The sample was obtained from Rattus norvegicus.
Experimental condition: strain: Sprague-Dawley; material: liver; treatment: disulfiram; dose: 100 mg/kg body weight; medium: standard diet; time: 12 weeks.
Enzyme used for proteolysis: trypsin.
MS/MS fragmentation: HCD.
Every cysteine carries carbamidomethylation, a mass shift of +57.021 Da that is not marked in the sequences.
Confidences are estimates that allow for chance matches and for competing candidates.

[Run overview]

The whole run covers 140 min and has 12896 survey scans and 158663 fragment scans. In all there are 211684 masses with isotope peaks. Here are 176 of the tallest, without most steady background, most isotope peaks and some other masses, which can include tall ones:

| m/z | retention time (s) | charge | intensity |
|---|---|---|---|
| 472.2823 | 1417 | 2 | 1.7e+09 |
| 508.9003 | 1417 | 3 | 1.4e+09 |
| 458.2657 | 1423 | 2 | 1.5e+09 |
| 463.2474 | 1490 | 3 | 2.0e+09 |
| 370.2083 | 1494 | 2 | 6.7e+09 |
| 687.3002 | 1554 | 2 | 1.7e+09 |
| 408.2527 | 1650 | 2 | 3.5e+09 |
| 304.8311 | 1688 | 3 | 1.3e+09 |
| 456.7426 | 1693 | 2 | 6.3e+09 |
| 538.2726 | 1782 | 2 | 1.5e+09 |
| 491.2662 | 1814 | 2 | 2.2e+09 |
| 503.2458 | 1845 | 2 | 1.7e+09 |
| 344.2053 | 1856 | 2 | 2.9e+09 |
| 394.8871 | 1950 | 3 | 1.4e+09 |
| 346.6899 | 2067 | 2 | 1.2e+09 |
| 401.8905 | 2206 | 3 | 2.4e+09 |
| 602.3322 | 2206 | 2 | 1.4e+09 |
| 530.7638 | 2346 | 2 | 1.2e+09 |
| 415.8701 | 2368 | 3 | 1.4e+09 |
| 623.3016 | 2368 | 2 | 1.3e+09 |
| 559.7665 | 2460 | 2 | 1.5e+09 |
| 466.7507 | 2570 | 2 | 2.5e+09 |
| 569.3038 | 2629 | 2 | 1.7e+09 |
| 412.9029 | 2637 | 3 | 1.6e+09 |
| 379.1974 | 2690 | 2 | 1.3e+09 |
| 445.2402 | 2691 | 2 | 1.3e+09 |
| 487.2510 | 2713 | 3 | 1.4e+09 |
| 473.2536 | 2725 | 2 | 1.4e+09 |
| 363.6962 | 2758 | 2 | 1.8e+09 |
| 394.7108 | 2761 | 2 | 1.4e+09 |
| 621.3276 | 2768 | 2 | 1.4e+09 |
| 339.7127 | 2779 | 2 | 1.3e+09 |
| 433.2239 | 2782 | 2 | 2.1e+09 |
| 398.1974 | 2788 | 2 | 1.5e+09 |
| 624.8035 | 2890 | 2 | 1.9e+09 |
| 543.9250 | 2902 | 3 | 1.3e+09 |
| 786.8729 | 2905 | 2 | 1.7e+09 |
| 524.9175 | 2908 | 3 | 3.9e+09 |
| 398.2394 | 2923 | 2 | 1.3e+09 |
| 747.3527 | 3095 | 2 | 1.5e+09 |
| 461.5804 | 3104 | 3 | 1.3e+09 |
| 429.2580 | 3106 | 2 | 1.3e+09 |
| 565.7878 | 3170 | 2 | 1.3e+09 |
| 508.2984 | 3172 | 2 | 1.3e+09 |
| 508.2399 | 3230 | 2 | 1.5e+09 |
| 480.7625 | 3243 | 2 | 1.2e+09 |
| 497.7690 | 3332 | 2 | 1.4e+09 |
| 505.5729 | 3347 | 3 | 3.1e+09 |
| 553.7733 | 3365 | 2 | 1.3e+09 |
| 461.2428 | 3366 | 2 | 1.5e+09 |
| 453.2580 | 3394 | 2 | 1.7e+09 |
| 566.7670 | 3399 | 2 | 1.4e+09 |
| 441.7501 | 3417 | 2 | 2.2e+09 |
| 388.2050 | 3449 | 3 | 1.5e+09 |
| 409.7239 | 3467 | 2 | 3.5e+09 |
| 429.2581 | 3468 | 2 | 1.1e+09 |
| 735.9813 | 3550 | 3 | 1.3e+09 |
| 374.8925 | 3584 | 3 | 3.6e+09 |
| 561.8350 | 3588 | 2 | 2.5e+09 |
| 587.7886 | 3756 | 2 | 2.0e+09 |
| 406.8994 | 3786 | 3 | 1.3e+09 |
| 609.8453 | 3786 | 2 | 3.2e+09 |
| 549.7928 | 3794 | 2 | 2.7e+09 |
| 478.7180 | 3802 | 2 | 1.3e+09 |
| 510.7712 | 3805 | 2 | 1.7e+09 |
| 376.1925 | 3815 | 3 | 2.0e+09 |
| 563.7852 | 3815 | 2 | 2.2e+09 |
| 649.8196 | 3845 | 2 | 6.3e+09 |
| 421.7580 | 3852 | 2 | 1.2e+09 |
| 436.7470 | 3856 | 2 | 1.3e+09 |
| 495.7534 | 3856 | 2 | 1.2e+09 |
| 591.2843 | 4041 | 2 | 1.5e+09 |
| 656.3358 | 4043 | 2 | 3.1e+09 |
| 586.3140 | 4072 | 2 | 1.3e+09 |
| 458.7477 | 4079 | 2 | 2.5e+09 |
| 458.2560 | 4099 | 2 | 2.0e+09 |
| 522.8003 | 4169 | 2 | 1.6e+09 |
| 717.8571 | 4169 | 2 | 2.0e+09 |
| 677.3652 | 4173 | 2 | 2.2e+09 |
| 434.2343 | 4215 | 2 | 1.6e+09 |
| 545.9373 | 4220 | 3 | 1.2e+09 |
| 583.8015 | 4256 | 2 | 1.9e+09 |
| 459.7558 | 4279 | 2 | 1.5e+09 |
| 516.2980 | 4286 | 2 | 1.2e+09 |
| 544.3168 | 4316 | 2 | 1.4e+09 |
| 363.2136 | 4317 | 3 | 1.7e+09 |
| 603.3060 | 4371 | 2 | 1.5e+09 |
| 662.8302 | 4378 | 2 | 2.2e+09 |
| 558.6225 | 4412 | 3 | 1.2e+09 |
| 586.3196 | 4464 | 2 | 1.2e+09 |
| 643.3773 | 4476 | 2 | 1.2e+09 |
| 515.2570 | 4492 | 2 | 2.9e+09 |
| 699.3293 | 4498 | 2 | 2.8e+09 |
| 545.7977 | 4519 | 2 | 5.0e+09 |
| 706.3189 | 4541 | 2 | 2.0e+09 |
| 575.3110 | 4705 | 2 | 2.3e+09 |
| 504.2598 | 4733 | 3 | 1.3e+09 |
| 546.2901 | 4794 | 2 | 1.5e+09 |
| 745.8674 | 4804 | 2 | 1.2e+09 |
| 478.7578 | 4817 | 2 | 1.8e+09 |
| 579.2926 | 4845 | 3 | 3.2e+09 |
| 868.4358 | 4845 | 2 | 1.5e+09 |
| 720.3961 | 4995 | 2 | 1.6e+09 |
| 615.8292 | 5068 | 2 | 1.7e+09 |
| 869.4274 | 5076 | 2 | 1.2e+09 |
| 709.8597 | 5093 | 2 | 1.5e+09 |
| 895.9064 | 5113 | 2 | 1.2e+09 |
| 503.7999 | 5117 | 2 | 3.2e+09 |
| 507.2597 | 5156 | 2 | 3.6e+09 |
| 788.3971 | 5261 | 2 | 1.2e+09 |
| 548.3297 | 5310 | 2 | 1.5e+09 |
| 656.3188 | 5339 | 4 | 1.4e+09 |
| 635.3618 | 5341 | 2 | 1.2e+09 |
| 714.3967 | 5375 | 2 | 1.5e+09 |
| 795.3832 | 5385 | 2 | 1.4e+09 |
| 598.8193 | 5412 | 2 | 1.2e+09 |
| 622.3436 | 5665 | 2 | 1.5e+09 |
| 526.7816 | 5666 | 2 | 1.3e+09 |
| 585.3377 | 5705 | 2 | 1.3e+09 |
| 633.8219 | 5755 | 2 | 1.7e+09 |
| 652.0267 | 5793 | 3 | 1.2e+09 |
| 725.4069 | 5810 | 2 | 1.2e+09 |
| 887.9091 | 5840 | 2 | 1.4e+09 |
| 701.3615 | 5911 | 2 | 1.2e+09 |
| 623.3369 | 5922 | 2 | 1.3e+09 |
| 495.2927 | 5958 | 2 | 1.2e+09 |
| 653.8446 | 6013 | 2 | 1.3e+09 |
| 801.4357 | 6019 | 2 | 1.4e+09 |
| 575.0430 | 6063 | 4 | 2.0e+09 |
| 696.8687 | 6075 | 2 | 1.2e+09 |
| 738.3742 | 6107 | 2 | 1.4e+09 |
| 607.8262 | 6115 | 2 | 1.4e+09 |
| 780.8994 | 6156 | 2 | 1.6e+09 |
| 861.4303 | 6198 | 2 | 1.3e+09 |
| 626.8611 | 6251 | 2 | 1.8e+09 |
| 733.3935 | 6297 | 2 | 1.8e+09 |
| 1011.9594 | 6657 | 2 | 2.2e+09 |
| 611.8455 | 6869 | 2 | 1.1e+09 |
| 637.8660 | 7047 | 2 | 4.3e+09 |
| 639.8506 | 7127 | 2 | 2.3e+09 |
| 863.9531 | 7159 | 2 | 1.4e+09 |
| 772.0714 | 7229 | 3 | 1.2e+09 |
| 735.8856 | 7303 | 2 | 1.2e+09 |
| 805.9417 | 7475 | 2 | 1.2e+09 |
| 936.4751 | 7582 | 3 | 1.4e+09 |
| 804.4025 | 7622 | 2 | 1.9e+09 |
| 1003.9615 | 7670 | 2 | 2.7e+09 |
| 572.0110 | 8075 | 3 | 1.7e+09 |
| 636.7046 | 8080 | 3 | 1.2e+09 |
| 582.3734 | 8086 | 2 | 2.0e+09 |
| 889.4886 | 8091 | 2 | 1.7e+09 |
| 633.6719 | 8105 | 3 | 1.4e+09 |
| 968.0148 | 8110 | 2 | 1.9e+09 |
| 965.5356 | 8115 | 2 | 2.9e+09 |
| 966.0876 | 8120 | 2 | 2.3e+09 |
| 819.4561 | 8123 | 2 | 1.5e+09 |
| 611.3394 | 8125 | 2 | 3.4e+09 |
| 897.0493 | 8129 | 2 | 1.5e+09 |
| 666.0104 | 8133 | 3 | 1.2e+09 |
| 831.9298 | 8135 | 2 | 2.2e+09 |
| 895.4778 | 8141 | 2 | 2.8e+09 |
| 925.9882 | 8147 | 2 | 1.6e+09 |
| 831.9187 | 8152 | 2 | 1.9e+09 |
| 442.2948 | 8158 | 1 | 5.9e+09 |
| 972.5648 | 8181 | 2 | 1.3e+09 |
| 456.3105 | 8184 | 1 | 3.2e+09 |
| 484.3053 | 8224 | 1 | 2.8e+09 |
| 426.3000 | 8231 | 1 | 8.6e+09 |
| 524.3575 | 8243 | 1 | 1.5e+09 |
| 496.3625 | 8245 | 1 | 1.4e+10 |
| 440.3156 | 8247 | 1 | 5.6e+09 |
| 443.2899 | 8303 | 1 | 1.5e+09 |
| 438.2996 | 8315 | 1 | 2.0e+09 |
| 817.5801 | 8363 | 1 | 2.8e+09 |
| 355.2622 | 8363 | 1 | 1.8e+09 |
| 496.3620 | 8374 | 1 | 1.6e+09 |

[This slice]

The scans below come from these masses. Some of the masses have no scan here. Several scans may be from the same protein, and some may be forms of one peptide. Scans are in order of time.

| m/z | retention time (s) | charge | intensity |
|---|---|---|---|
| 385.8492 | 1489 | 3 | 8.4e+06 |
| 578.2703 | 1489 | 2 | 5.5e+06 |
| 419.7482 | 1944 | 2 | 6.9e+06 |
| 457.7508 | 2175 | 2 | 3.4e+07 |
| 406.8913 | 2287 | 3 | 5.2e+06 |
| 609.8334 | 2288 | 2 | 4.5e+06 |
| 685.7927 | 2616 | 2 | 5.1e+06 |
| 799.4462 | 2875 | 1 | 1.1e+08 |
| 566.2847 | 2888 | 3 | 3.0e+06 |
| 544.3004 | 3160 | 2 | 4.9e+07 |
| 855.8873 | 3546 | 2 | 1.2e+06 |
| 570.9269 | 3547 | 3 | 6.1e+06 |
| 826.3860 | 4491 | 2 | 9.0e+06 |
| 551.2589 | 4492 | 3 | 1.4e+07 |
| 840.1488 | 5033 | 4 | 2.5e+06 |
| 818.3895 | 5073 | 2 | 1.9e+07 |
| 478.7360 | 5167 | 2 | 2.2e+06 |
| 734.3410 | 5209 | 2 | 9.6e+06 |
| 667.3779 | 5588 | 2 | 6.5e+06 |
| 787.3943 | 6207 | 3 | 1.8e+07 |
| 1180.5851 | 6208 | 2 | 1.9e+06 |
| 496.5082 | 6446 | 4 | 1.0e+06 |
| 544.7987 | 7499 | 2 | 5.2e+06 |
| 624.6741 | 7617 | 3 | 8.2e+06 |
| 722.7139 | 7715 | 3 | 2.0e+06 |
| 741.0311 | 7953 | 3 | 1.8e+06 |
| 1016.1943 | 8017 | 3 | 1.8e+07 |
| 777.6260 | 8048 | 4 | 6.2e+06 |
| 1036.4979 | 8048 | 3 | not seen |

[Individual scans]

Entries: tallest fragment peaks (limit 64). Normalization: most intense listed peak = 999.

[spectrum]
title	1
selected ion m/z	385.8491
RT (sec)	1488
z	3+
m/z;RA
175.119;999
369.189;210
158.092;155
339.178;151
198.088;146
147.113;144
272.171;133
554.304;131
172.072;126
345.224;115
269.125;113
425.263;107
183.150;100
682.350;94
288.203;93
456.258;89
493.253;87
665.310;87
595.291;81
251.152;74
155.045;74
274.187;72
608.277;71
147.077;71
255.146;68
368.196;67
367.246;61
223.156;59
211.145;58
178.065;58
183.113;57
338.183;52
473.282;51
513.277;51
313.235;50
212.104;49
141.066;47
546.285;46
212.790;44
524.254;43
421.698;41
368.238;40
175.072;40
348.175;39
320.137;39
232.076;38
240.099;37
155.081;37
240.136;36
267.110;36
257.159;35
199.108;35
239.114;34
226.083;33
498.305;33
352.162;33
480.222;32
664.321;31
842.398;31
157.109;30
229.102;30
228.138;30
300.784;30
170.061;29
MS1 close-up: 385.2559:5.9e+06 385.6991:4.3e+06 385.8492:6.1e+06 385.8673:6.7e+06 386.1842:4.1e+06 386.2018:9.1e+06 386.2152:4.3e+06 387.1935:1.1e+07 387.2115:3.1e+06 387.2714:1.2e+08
Peak assignments: 175.119 y1, 288.203 y2, 425.263 y3, 554.304 y4, 842.398 y6, 421.698 y6^2, 172.072 b2, 157.109 y1-H2O, 158.092 y1-NH3, 155.045 b2-NH3, 226.083 b3-NH3
Peptide: GNAACQEHLR (99%)
Source protein: Bifunctional glutamate/proline--tRNA ligase (Eprs1, A0A8I6GJ92)

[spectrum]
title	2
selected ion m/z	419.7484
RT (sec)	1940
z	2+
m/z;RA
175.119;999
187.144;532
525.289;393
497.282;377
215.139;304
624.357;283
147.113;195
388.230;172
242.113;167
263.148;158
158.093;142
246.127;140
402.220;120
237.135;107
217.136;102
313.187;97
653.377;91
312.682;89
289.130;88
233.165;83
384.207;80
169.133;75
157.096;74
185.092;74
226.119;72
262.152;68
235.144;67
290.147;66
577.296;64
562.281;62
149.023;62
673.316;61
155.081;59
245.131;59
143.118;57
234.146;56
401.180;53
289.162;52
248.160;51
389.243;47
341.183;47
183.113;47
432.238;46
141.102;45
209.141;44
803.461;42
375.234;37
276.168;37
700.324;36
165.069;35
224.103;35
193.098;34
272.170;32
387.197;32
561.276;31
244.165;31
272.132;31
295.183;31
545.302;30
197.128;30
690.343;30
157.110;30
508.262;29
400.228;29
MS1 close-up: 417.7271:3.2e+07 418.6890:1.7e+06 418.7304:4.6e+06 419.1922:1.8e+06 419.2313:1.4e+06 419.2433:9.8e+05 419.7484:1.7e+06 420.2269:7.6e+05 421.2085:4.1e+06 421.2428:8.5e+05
Peak assignments: 175.119 y1, 289.162 y2, 388.230 y3, 525.289 y4, 263.148 y4^2, 624.357 y5, 312.682 y5^2, 215.139 b2, 157.110 y1-H2O, 158.093 y1-NH3, 272.132 y2-NH3, 508.262 y4-NH3, 197.128 b2-H2O, 187.144 a2, 209.141 int VH-CO, 237.135 int VH
Peptide: TLVHVNR (99%)
Source protein: Bifunctional glutamate/proline--tRNA ligase (Eprs1, A0A8I6GJ92)
Further peaks fit a co-eluting peptide: SPGVPPQR [z=2] - 185.092 b2, 242.113 b3, 341.183 b4, 400.228 y3, 497.282 y4, 653.377 y6

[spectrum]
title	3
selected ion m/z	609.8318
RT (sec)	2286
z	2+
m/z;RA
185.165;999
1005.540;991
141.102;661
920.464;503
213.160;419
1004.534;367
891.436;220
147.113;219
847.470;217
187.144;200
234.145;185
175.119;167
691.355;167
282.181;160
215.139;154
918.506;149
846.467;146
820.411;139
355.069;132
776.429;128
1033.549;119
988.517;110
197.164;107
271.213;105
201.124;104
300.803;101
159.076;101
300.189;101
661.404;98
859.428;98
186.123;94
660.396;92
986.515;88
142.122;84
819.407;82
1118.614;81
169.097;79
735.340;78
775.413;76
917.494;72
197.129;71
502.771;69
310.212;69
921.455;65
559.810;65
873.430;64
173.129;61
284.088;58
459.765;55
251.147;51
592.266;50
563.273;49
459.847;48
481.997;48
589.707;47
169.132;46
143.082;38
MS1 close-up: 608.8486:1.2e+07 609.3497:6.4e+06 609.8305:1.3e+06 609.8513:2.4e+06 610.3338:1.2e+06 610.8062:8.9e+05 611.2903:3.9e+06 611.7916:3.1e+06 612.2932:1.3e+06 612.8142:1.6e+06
Peak assignments: 147.113 y1, 234.145 y2, 563.273 y5, 691.355 y6, 820.411 y7, 891.436 y8, 1004.534 y9, 502.771 y9^2, 215.139 b2, 873.430 y8-H2O, 986.515 y9-H2O, 197.129 b2-H2O, 310.212 b3-H2O, 187.144 a2
Peptide: LTIAEKEAESK (99%)
Source protein: Bifunctional glutamate/proline--tRNA ligase (Eprs1, A0A8I6GJ92)

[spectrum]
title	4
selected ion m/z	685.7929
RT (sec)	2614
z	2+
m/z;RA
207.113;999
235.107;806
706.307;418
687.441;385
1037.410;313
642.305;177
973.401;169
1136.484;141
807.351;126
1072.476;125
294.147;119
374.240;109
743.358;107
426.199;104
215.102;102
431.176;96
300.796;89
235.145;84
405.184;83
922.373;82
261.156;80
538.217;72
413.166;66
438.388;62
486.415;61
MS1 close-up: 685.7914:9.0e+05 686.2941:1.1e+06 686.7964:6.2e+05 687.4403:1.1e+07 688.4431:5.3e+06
Peak assignments: 294.147 y2, 538.217 y4, 706.307 y6, 807.351 y7, 922.373 y8, 1037.410 y9, 1136.484 y10, 235.107 b2, 405.184 y3-H2O, 642.305 y6-CH4SO, 743.358 y7-CH4SO, 1072.476 y10-CH4SO, 207.113 a2, 215.102 int VD, 413.166 int PADE, 431.176 int VDDT
Peptide: AYVDDTPADEM(ox)K (99%)
Source protein: Bifunctional glutamate/proline--tRNA ligase (Eprs1, A0A8I6GJ92)

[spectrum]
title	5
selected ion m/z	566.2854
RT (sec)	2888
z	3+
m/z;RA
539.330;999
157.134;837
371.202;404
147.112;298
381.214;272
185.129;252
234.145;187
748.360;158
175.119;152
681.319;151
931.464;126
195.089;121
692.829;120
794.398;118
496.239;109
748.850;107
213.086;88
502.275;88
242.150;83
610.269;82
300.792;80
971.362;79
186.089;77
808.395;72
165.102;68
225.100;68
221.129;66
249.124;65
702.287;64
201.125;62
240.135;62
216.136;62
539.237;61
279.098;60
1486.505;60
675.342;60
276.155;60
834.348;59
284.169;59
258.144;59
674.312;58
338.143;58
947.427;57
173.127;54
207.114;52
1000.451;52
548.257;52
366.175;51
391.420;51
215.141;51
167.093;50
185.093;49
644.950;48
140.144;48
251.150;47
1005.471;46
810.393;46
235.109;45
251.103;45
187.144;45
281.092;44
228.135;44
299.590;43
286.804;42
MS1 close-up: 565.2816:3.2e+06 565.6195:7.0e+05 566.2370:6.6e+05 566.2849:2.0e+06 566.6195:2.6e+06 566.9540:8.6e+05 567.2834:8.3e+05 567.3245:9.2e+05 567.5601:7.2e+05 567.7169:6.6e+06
Peak assignments: 147.112 y1, 234.145 y2, 381.214 y3, 496.239 y4, 681.319 y6, 794.398 y7, 931.464 y8, 692.829 y13^2, 185.129 b2, 216.136 y2-H2O, 748.360 b8-H2O, 157.134 a2
Peptide: AIQGATSHHLGQN(deam)FSK (98%)
Source protein: Bifunctional glutamate/proline--tRNA ligase (Eprs1, A0A8I6GJ92)

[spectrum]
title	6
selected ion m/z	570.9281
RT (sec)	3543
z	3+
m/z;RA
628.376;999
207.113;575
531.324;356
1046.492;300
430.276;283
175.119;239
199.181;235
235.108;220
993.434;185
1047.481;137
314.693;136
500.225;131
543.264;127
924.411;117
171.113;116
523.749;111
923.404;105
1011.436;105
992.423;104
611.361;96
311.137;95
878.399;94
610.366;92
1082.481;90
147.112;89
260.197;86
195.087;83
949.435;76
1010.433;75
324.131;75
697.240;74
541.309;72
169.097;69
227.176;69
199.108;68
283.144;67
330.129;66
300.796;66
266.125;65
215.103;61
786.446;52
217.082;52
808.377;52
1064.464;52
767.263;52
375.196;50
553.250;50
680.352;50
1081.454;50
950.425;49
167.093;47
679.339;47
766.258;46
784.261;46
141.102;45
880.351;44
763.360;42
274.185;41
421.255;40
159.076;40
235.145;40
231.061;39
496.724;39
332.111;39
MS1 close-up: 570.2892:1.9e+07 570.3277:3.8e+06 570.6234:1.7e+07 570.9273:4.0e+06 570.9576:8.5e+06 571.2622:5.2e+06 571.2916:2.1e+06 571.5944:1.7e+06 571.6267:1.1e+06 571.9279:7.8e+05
Against scan 4, the neutral mass is about 340.19 Da heavier. The peaks in common include scan 4's b2. Moved by the same mass: that scan's y4 to 878.399 (y7 here), y6 to 1046.492 (y9 here).
Peak assignments: 175.119 y1, 375.196 y3, 878.399 y7, 949.435 y8, 1046.492 y9, 523.749 y9^2, 235.108 b2, 207.113 a2, 330.129 int VDD, 332.111 int DDT
Peptide: AYVDDTPADEMKAER (90%)
Source protein: Bifunctional glutamate/proline--tRNA ligase (Eprs1, A0A8I6GJ92)
Further peaks fit a co-eluting peptide: LIGHEEEDSAPTGVVR [z=3] - 227.176 b2, 274.185 y2, 421.255 b4, 430.276 y4, 531.324 y5, 628.376 y6, 679.339 b6, 786.446 y8, 808.377 b7, 923.404 b8, 1010.433 b9

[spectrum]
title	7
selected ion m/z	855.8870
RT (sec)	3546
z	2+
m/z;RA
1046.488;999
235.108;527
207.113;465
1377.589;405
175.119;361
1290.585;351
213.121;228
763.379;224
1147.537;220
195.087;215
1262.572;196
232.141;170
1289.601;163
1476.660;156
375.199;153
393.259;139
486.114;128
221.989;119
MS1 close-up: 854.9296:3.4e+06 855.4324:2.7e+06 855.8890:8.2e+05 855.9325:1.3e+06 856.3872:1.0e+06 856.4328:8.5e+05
The same neutral mass as scan 6, in a different charge state and at about the same time. Recurring here: that scan's b2, y1, y3 and y9.
Peak assignments: 175.119 y1, 375.199 y3, 763.379 y6, 1046.488 y9, 1147.537 y10, 1262.572 y11, 1377.589 y12, 1476.660 y13, 235.108 b2, 207.113 a2
Peptide: AYVDDTPADEMKAER (99%)
Source protein: Bifunctional glutamate/proline--tRNA ligase (Eprs1, A0A8I6GJ92)

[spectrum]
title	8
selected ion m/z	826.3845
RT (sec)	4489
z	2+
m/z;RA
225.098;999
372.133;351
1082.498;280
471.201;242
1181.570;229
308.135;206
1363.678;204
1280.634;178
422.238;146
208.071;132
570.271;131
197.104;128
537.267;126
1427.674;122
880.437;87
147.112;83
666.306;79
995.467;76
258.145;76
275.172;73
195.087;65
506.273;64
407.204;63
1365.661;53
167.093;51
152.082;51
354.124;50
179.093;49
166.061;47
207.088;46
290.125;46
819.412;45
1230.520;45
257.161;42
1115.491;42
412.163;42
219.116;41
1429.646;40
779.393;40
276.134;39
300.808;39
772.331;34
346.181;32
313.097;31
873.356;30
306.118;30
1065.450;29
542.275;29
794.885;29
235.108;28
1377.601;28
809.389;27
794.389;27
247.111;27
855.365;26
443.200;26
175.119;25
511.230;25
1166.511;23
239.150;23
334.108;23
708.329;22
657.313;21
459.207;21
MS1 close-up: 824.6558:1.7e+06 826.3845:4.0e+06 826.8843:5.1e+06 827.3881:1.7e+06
Peak assignments: 147.112 y1, 275.172 y2, 422.238 y3, 537.267 y4, 666.306 y5, 779.393 y6, 880.437 y7, 995.467 y8, 1082.498 y9, 1181.570 y10, 1280.634 y11, 1427.674 y12, 225.098 b2, 372.133 b3, 471.201 b4, 570.271 b5, 772.331 b7, 1115.491 b10, 1230.520 b11, 1377.601 b12, 257.161 y2-H2O, 258.145 y2-NH3, 1363.678 y12-CH4SO, 207.088 b2-H2O, 308.135 b3-CH4SO, 354.124 b3-H2O, 407.204 b4-CH4SO, 506.273 b5-CH4SO, 708.329 b7-CH4SO, 855.365 b8-H2O, 197.104 a2, 542.275 a5, 794.389 precursor-CH4SO^2, 219.116 int M(ox)V-CO, 247.111 int M(ox)V, 276.134 int FQ, 346.181 int M(ox)VV, 459.207 int DTLE, 794.885 precursor-CH4SO^2+i
Peptide: SHM(ox)VVSDTLEDFQK (99%)
Source protein: Bifunctional glutamate/proline--tRNA ligase (Eprs1, A0A8I6GJ92)

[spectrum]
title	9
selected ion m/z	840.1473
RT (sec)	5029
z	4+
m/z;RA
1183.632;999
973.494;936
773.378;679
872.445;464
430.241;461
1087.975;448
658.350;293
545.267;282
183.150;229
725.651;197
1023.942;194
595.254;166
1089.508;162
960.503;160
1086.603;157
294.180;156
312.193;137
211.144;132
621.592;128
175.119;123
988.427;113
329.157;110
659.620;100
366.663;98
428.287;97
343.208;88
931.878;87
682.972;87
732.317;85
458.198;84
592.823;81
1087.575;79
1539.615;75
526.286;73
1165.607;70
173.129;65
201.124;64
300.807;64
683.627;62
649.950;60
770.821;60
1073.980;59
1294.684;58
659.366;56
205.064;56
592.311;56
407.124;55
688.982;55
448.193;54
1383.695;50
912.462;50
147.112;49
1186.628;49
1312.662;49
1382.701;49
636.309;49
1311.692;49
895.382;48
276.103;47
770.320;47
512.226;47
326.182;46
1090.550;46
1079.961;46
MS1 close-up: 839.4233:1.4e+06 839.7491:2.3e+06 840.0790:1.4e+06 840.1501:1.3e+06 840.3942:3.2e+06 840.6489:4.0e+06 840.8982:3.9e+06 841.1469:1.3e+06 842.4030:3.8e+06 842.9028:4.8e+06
Peak assignments: 175.119 y1, 343.208 y3, 430.241 y4, 545.267 y5, 658.350 y6, 773.378 y7, 872.445 y8, 973.494 y9, 1183.632 y11, 592.311 y11^2, 1311.692 y12, 329.157 b3, 458.198 b4, 595.254 b5, 732.317 b6, 366.663 b6^2, 895.382 b7, 448.193 b7^2, 512.226 b8^2, 770.320 b12^2, 931.878 b15^2, 621.592 b15^3, 988.427 b16^2, 1023.942 b17^2, 682.972 b17^3, 1087.975 b18^2, 725.651 b18^3, 326.182 y3-NH3, 1165.607 y11-H2O, 173.129 int TV-CO, 183.150 int PL-CO, 201.124 int TV, 211.144 int PL, 294.180 int PLT-H2O, 312.193 int PLT, 526.286 int PLTVD, 770.821 b12^2+i
Peptide: RGDEHHYQCQVEHEGLAQPLTVDLDSPAR (99%)
Source protein: IgG receptor FcRn large subunit p51 (Fcgrt, P13599)

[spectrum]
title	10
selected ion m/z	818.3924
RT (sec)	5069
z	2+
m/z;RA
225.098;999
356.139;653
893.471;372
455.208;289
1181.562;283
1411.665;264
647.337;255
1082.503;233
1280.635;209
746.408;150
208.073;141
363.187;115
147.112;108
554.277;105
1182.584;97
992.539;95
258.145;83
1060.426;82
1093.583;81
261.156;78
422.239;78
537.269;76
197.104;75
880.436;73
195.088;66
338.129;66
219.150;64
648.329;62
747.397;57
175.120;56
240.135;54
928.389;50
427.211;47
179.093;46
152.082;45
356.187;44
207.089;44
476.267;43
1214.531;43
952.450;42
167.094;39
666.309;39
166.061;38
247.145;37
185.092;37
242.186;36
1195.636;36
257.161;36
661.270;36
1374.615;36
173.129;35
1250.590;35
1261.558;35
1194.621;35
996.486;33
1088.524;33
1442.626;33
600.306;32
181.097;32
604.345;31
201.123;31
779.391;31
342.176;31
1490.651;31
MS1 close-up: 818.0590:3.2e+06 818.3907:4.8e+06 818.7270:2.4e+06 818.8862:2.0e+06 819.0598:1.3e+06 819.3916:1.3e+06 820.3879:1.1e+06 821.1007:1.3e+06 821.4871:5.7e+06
Relative to scan 8, the neutral mass is about 15.98 Da lighter. The peaks in common include that scan's y3, y4, y5, y6, y7, y9, y10 and y11. Shifted by that mass: scan 8's b4 to 455.208, b5 to 554.277, b11 to 1214.531, y12 to 1411.665.
Peak assignments: 147.112 y1, 422.239 y3, 537.269 y4, 666.309 y5, 779.391 y6, 880.436 y7, 1082.503 y9, 1181.562 y10, 1280.635 y11, 1411.665 y12, 225.098 b2, 356.139 b3, 455.208 b4, 554.277 b5, 1214.531 b11, 257.161 y2-H2O, 258.145 y2-NH3, 207.089 b2-H2O, 338.129 b3-H2O, 952.450 b9-H2O, 197.104 a2, 427.211 a4
Peptide: SHMVVSDTLEDFQK (99%)
Source protein: Bifunctional glutamate/proline--tRNA ligase (Eprs1, A0A8I6GJ92)
Further peaks fit a co-eluting peptide: LKENDENCGPTTTVFVGNISEK [z=3] - 242.186 b2, 363.187 y3, 476.267 y4, 647.337 y6, 746.408 y7, 893.471 y8, 992.539 y9, 1093.583 y10

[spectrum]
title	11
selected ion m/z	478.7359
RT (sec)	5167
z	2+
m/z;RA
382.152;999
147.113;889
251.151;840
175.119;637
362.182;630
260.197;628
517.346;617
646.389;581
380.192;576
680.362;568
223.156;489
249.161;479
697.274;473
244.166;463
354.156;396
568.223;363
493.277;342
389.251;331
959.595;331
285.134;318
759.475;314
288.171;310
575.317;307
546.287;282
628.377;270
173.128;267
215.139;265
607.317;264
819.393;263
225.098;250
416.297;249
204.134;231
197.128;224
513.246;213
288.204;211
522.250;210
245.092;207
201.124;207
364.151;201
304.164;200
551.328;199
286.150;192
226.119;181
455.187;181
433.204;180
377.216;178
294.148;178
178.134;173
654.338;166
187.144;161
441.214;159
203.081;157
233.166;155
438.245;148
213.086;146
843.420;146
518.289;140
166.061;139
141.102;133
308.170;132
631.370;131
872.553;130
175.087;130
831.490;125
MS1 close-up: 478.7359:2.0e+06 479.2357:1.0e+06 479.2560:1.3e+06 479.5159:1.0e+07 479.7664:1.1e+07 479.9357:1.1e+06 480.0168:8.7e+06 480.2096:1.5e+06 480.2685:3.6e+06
Peak assignments: 147.113 y1, 260.197 y2, 575.317 y4, 245.092 b2, 382.152 b3, 568.223 b4, 697.274 b5, 354.156 a3
Peptide: FN(-nh3)HWELK (50%)
Source protein: Bifunctional glutamate/proline--tRNA ligase (Eprs1, A0A8I6GJ92), if the peptide is right

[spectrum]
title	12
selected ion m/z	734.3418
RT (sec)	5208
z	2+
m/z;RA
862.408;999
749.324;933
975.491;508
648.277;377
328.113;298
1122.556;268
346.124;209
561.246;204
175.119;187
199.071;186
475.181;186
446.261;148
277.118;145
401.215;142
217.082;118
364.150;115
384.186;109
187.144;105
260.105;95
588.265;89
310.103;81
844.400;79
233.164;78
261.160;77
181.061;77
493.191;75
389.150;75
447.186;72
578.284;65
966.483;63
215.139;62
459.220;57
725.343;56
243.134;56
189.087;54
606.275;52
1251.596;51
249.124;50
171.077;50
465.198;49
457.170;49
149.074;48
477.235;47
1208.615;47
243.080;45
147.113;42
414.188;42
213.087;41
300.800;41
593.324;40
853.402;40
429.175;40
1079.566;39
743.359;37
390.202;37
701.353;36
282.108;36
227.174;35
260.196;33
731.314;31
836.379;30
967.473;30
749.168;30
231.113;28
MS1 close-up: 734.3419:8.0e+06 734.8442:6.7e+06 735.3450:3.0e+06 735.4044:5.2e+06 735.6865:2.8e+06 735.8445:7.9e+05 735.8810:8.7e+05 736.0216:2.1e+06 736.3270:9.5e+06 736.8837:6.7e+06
Peak assignments: 175.119 y1, 401.215 y3, 561.246 y4, 648.277 y5, 749.324 y6, 862.408 y7, 975.491 y8, 1122.556 y9, 1251.596 y10, 217.082 b2, 346.124 b3, 493.191 b4, 606.275 b5, 384.186 y3-NH3, 731.314 y6-H2O, 844.400 y7-H2O, 199.071 b2-H2O, 328.113 b3-H2O, 475.181 b4-H2O, 588.265 b5-H2O, 701.353 b6-H2O, 189.087 a2, 465.198 a4, 578.284 a5, 725.343 precursor-H2O^2, 187.144 int LT-CO, 215.139 int LT, 227.174 int LL, 233.164 int FL-CO, 249.124 int EF-CO, 261.160 int FL, 277.118 int EF, 364.150 int SEF, 390.202 int EFL, 477.235 int SEFL
Peptide: ESEFLLTSCPER (99%)
Source protein: IgG receptor FcRn large subunit p51 (Fcgrt, P13599)
Further peaks fit a co-eluting peptide: MQELLQTQDFSK [z=2] - 147.113 y1, 260.105 b2, 389.150 b3, 853.402 y7, 966.483 y8, 1079.566 y9, 1208.615 y10

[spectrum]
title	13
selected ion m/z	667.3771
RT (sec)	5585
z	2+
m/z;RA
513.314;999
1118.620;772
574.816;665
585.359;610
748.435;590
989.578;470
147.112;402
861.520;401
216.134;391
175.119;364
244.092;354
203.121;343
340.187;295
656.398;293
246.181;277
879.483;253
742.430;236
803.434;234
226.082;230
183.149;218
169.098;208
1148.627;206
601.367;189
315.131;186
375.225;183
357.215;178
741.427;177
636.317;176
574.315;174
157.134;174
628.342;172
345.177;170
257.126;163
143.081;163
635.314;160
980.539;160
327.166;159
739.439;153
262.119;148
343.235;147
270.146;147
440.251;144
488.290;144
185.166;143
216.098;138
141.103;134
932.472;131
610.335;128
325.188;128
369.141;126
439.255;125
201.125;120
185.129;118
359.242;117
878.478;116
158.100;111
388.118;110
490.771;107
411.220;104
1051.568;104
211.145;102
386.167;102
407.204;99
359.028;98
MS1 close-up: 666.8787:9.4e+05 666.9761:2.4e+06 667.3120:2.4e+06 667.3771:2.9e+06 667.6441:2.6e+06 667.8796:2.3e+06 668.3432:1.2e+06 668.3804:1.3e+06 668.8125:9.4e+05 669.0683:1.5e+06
Peak assignments: 175.119 y1, 359.242 y3, 601.367 y5, 748.435 y6, 861.520 y7, 989.578 y8, 1118.620 y9, 216.134 b2, 345.177 b3, 327.166 b3-H2O
Peptide: SKEQLFLEAIR (99%)
Source protein: IgG receptor FcRn large subunit p51 (Fcgrt, P13599)
Further peaks fit a co-eluting peptide: AANEAGYFNEEM(ox)APIEVK [z=3] - 143.081 b2, 147.112 y1, 246.181 y2, 257.126 b3, 375.225 y3, 386.167 b4, 585.359 y5, 656.398 y6, 803.434 y7, 932.472 y8

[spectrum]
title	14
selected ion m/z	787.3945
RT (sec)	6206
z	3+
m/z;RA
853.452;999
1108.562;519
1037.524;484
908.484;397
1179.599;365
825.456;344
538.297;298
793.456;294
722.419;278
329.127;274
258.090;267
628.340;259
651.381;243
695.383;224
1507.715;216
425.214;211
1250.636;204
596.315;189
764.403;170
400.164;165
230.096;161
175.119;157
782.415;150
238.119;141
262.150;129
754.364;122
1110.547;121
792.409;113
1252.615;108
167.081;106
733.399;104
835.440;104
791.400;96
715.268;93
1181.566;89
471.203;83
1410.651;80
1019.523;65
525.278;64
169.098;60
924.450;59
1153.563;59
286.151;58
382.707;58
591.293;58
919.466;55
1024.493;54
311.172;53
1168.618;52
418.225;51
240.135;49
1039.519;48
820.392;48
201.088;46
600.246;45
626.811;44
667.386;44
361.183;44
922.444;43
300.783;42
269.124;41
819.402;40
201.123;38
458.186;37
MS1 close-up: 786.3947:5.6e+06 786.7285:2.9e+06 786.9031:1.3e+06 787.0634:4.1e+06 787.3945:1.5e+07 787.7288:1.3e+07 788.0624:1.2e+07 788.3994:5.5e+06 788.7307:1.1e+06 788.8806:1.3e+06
Peak assignments: 175.119 y1, 262.150 y2, 425.214 y3, 538.297 y4, 651.381 y5, 722.419 y6, 793.456 y7, 908.484 y8, 1037.524 y9, 1108.562 y10, 1179.599 y11, 1250.636 y12, 1507.715 y14, 754.364 y14^2, 286.151 b2, 525.278 b5, 596.315 b6, 695.383 b7, 782.415 b8, 853.452 b9, 1181.566 b12, 591.293 b12^2, 1252.615 b13, 626.811 b13^2, 1019.523 y9-H2O, 269.124 b2-NH3, 764.403 b8-H2O, 382.707 b8-H2O^2, 835.440 b9-H2O, 418.225 b9-H2O^2, 667.386 a7, 825.456 a9, 169.098 int PA, 201.088 int AE, 230.096 int PC-CO, 240.135 int PAA, 258.090 int PC, 311.172 int PAAA, 329.127 int APC, 400.164 int APCA, 471.203 int PCAAA, 600.246 int PCAAAE
Peptide: ERPAAAVSAPCAAAEDAAILYSR (99%)
Source protein: Bifunctional glutamate/proline--tRNA ligase (Eprs1, A0A8I6GJ92)
Further peaks fit a co-eluting peptide: KDLYANNVLSGGTTMYPGIADR [z=3] - 361.183 y3, 628.340 y6, 791.400 y7, 819.402 b7, 922.444 y8

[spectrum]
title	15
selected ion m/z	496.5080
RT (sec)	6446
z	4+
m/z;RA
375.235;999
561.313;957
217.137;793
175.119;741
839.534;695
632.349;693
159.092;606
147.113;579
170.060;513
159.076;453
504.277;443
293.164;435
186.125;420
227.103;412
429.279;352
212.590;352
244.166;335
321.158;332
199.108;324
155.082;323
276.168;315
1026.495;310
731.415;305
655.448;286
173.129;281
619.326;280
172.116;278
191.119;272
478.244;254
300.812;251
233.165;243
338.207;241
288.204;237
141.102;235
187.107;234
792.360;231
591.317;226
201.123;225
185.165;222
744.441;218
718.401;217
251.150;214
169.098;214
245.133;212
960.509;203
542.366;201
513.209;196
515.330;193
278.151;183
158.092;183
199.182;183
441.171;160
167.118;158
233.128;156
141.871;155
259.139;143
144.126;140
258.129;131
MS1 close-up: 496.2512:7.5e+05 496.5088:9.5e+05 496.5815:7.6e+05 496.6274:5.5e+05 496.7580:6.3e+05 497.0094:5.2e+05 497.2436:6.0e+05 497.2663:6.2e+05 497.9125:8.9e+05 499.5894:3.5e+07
Peak assignments: 175.119 y1, 276.168 y2, 375.235 y3, 561.313 y4, 632.349 y5, 731.415 y6, 478.244 b8^2, 1026.495 b9, 158.092 y1-NH3, 259.139 y2-NH3, 159.092 immonium W
Peptide: EKNHIADFAPEVAWVTR (99%)
Source protein: Bifunctional glutamate/proline--tRNA ligase (Eprs1, A0A8I6GJ92)

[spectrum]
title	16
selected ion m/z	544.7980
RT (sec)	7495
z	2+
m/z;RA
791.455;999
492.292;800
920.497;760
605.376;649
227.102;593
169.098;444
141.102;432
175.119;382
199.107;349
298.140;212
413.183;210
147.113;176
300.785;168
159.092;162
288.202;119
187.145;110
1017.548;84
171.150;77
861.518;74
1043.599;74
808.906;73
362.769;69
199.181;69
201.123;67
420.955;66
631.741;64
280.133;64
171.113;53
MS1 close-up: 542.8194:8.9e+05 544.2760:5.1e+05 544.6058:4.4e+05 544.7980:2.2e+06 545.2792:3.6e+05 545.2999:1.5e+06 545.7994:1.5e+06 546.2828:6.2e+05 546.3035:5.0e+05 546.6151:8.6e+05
Peak assignments: 175.119 y1, 288.202 y2, 492.292 y4, 605.376 y5, 791.455 y6, 920.497 y7, 1017.548 y8, 169.098 b2, 298.140 b3, 141.102 a2, 171.113 int LG, 199.107 int PE-CO, 227.102 int PE, 413.183 int PEW, 159.092 immonium W
Peptide: APEWLGFIR (99%)
Source protein: RCG21092 (rCG_21092, A6KDI1)

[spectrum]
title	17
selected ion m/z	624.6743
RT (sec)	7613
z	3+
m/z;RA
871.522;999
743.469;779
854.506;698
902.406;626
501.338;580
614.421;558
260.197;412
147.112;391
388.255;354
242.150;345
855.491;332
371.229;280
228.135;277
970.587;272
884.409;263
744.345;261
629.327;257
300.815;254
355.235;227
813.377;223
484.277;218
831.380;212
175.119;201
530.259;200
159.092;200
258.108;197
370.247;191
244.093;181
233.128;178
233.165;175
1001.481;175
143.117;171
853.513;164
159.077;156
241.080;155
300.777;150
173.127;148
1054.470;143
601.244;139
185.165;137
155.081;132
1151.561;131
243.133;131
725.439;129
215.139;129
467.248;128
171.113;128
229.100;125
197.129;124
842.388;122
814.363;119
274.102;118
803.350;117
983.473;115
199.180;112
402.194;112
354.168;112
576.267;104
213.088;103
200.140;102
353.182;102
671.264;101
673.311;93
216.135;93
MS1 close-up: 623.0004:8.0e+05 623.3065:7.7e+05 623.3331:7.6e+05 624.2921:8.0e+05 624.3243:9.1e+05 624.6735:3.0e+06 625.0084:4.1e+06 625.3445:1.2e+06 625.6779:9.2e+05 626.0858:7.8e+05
Peak assignments: 147.112 y1, 260.197 y2, 388.255 y3, 501.338 y4, 614.421 y5, 743.469 y6, 871.522 y7, 970.587 y8, 159.077 b2, 402.194 b4, 530.259 b5, 629.327 b6, 744.345 b7, 831.380 b8, 902.406 b9, 1001.481 b10, 370.247 y3-H2O, 371.229 y3-NH3, 853.513 y7-H2O, 854.506 y7-NH3, 813.377 b8-H2O, 814.363 b8-NH3, 884.409 b9-H2O, 983.473 b10-H2O, 143.117 int AV-CO, 171.113 int AV, 200.140 int QV-CO, 215.139 int EL-CO, 216.135 int SK, 228.135 int QV, 242.150 int LQ, 243.133 int EL, 244.093 int DQ, 258.108 int QE, 274.102 int DSA, 355.235 int LLQ, 484.277 int QELL
Peptide: ASKDQVDSAVQELLQLK (99%)
Source protein: Bifunctional glutamate/proline--tRNA ligase (Eprs1, A0A8I6GJ92)

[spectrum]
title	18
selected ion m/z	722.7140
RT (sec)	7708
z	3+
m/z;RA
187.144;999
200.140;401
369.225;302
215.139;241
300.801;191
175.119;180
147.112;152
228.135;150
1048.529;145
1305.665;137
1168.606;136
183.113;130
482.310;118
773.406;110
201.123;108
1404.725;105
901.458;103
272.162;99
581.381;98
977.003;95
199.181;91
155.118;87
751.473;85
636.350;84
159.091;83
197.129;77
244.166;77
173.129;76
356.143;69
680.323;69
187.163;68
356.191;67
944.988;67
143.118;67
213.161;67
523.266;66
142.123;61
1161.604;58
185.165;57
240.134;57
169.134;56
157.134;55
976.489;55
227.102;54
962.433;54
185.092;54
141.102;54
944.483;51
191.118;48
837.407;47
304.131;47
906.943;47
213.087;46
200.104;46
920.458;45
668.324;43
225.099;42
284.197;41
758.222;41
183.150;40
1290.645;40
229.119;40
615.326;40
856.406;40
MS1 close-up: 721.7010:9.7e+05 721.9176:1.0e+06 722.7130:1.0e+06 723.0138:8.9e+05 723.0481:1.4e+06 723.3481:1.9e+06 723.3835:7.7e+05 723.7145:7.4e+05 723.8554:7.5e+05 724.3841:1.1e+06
Peak assignments: 175.119 y1, 369.225 y3, 482.310 y4, 581.381 y5, 751.473 y7, 1168.606 y11, 1305.665 y12, 1404.725 y13, 976.489 y18^2, 215.139 b2, 272.162 b3, 197.129 b2-H2O, 187.144 a2, 244.166 a3, 185.165 int LV-CO, 213.161 int LV, 304.131 int GVM(ox)
Peptide: TIGVM(ox)IMVHGDNMGLVLPPR (60%); alternatively TIGVMIM(ox)VHGDNMGLVLPPR (40%)
Source protein: Bifunctional glutamate/proline--tRNA ligase (Eprs1, A0A8I6GJ92)

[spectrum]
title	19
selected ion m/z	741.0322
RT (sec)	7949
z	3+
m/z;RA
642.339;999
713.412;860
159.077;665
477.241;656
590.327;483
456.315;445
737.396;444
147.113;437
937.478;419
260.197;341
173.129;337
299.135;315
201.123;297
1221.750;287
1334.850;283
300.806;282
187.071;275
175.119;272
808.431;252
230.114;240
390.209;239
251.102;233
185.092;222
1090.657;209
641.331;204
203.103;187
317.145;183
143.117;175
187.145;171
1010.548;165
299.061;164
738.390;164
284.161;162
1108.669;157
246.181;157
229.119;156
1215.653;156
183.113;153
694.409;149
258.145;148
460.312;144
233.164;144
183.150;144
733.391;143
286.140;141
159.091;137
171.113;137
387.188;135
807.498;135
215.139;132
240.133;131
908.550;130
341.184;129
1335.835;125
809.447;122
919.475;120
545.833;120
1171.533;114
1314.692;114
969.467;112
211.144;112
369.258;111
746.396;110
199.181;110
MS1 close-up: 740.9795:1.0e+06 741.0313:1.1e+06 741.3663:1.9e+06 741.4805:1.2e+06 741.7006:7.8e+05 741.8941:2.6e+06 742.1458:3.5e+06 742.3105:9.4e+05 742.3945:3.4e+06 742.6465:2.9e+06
Peak assignments: 175.119 y1, 390.209 y4, 477.241 y5, 590.327 y6, 737.396 y7, 808.431 y8, 937.478 y9, 258.145 b2, 1171.533 b11, 919.475 y9-H2O, 240.133 b2-H2O, 230.114 b4-NH3^2
Peptide: EKFAGGDYTTTLEAFISASGR (90%)
Source protein: Bifunctional glutamate/proline--tRNA ligase (Eprs1, A0A8I6GJ92)

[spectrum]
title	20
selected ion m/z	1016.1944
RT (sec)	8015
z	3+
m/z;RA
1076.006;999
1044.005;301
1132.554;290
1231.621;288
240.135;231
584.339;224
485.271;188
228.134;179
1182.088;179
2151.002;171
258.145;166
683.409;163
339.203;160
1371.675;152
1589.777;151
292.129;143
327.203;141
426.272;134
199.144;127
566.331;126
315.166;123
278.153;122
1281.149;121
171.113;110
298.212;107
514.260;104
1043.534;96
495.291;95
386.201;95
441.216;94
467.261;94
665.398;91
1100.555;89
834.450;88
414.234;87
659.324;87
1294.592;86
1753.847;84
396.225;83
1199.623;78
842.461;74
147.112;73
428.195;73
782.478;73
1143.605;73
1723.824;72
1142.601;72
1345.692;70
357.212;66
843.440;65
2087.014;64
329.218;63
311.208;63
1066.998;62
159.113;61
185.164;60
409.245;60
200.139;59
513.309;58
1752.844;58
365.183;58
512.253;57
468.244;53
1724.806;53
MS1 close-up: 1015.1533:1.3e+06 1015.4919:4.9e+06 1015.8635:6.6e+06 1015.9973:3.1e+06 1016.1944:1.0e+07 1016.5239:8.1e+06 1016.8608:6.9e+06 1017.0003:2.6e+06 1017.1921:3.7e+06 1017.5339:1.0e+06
Peak assignments: 147.112 y1, 365.183 y3, 834.450 y7, 1294.592 y11, 1723.824 y15, 2151.002 y19, 1076.006 y19^2, 1132.554 y20^2, 1182.088 y21^2, 1231.621 y22^2, 1281.149 y23^2, 171.113 b2, 258.145 b3, 357.212 b4, 485.271 b5, 584.339 b6, 683.409 b7, 782.478 b8, 200.139 y2-H2O, 2087.014 y19-CH4SO, 1044.005 y19-CH4SO^2, 1066.998 y19-H2O^2, 1100.555 y20-CH4SO^2, 1199.623 y22-CH4SO^2, 240.135 b3-H2O, 339.203 b4-H2O, 467.261 b5-H2O, 468.244 b5-NH3, 566.331 b6-H2O, 665.398 b7-H2O, 329.218 a4, 199.144 int VV, 228.134 int VQ, 298.212 int VVV, 315.166 int SVQ, 327.203 int VQV, 386.201 int ASVQ, 414.234 int SVQV, 426.272 int VQVV, 428.195 int IPCG
Peptide: VASVQVVVIPCGITNTLSEEDREALM(ox)AK as its M+1 isotope (90%)
Source protein: Bifunctional glutamate/proline--tRNA ligase (Eprs1, A0A8I6GJ92)

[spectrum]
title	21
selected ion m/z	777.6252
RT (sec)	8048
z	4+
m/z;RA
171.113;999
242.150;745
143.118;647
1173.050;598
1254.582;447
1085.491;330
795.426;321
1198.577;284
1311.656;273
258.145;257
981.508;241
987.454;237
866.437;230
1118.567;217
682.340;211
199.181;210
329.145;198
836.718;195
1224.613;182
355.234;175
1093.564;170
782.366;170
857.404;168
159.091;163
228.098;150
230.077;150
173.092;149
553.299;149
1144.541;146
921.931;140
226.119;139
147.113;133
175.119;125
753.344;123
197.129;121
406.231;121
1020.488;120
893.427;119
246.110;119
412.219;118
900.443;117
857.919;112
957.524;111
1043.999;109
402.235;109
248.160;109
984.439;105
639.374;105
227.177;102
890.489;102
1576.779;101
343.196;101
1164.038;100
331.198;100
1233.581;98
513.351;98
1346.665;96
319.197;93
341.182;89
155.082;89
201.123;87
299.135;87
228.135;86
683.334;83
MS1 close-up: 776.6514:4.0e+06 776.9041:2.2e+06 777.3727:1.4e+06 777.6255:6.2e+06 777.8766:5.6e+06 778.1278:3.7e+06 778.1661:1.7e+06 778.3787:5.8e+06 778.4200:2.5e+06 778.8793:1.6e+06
Peak assignments: 147.113 y1, 248.160 y2, 319.197 y3, 406.231 y4, 553.299 y5, 682.340 y6, 795.426 y7, 981.508 y8, 1118.567 y9, 1233.581 y10, 1346.665 y11, 1576.779 y13, 857.404 y14^2, 921.931 y15^2, 987.454 y16^2, 1043.999 y17^2, 1144.541 y19^2, 1173.050 y20^2, 782.366 y20^3, 1254.582 y21^2, 836.718 y21^3, 893.427 y23^3, 171.113 b2, 242.150 b3, 343.196 b4, 1164.038 y20-H2O^2, 412.219 b5-H2O, 143.118 a2, 155.082 int AT-H2O, 173.092 int AT, 228.098 int TSG-H2O, 228.135 int NL, 246.110 int TSG, 258.145 int SGL, 159.091 immonium W
Peptide: VAATSGLYGSNLMEHTEIDHWLEFSATK (99%)
Source protein: Bifunctional glutamate/proline--tRNA ligase (Eprs1, A0A8I6GJ92)

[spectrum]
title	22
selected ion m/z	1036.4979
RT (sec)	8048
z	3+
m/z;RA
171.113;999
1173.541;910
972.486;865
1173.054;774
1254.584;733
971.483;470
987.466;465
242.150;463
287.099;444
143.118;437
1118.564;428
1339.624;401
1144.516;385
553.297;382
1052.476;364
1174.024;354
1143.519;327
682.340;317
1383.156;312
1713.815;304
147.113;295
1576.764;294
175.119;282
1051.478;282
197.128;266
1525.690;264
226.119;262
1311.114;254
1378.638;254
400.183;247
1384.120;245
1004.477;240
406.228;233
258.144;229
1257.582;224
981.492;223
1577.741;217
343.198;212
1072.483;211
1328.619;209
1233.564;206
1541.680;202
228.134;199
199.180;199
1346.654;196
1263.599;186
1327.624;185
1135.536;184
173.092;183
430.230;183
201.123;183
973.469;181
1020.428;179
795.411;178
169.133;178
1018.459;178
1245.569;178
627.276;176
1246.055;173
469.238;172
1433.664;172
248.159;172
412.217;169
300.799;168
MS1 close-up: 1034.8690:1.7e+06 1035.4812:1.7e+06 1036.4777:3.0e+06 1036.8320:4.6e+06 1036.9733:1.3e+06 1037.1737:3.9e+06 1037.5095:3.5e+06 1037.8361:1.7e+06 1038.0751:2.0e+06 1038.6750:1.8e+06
Same neutral mass as scan 21, at another charge and at about the same time. The peaks in common include scan 21's y8, y9, y11, y13, y16^2, y19^2, y20^2 and y21^2.
Peak assignments: 147.113 y1, 248.159 y2, 406.228 y4, 553.297 y5, 682.340 y6, 795.411 y7, 981.492 y8, 1118.564 y9, 1346.654 y11, 1576.764 y13, 1713.815 y14, 987.466 y16^2, 1144.516 y19^2, 1173.054 y20^2, 1254.584 y21^2, 1311.114 y22^2, 1339.624 y23^2, 1383.156 y24^2, 1433.664 y25^2, 171.113 b2, 242.150 b3, 343.198 b4, 430.230 b5, 1135.536 y19-H2O^2, 1245.569 y21-H2O^2, 1246.055 y21-NH3^2, 412.217 b5-H2O, 469.238 b6-H2O, 1004.477 b11-NH3, 143.118 a2, 173.092 int AT, 228.134 int NL, 258.144 int SGL
Peptide: VAATSGLYGSNLMEHTEIDHWLEFSATK (99%)
Source protein: Bifunctional glutamate/proline--tRNA ligase (Eprs1, A0A8I6GJ92)

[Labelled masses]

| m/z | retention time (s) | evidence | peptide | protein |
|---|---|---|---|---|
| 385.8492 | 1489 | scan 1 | GNAACQEHLR | Eprs1 |
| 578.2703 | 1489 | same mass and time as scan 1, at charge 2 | GNAACQEHLR | Eprs1 |
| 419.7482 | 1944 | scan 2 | TLVHVNR | Eprs1 |
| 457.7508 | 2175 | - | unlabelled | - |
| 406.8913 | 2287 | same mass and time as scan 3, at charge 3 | LTIAEKEAESK | Eprs1 |
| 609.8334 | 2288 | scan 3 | LTIAEKEAESK | Eprs1 |
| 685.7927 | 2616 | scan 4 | AYVDDTPADEM(ox)K | Eprs1 |
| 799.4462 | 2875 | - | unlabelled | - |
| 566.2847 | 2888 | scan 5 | AIQGATSHHLGQN(deam)FSK | Eprs1 |
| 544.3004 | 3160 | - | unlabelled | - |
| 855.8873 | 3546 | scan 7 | AYVDDTPADEMKAER | Eprs1 |
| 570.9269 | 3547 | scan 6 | AYVDDTPADEMKAER | Eprs1 |
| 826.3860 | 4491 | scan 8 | SHM(ox)VVSDTLEDFQK | Eprs1 |
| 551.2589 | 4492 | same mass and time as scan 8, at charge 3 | SHM(ox)VVSDTLEDFQK | Eprs1 |
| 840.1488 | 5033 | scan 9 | RGDEHHYQCQVEHEGLAQPLTVDLDSPAR | Fcgrt |
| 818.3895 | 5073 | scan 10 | SHMVVSDTLEDFQK | Eprs1 |
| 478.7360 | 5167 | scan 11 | FN(-nh3)HWELK (uncertain) | Eprs1, if the peptide is right |
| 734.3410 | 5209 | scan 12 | ESEFLLTSCPER | Fcgrt |
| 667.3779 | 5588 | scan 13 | SKEQLFLEAIR | Fcgrt |
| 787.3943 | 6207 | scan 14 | ERPAAAVSAPCAAAEDAAILYSR | Eprs1 |
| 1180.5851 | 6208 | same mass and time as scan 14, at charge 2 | ERPAAAVSAPCAAAEDAAILYSR | Eprs1 |
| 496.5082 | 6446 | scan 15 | EKNHIADFAPEVAWVTR | Eprs1 |
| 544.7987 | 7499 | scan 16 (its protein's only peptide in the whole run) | APEWLGFIR | RCG21092 (A6KDI1) (rests on one peptide) |
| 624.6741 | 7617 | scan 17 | ASKDQVDSAVQELLQLK | Eprs1 |
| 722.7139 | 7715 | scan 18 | TIGVM(ox)IMVHGDNMGLVLPPR (site uncertain) | Eprs1 |
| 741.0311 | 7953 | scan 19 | EKFAGGDYTTTLEAFISASGR | Eprs1 |
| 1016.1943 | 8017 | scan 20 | VASVQVVVIPCGITNTLSEEDREALM(ox)AK as its M+1 isotope | Eprs1 |
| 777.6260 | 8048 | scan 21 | VAATSGLYGSNLMEHTEIDHWLEFSATK | Eprs1 |
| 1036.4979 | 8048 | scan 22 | VAATSGLYGSNLMEHTEIDHWLEFSATK | Eprs1 |

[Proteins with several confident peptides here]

- Scans 1, 2, 3, 4, 5, 6, 7, 8, 10, 14, 15, 17, 18, 19, 20, 21 and 22: 14 peptides of Bifunctional glutamate/proline--tRNA ligase (Eprs1, A0A8I6GJ92). These scans cover residues 61-88, 130-139, 143-149, 289-303, 741-763, 930-946, 1097-1113, 1221-1257, 1286-1333, 1397-1407 and 1429-1442 of its 1519 residues. Scan 11 may belong here too.
- Scans 9, 12 and 13: 3 peptides of IgG receptor FcRn large subunit p51 (Fcgrt, P13599). These scans cover residues 92-102, 175-186 and 268-296 of its 366 residues.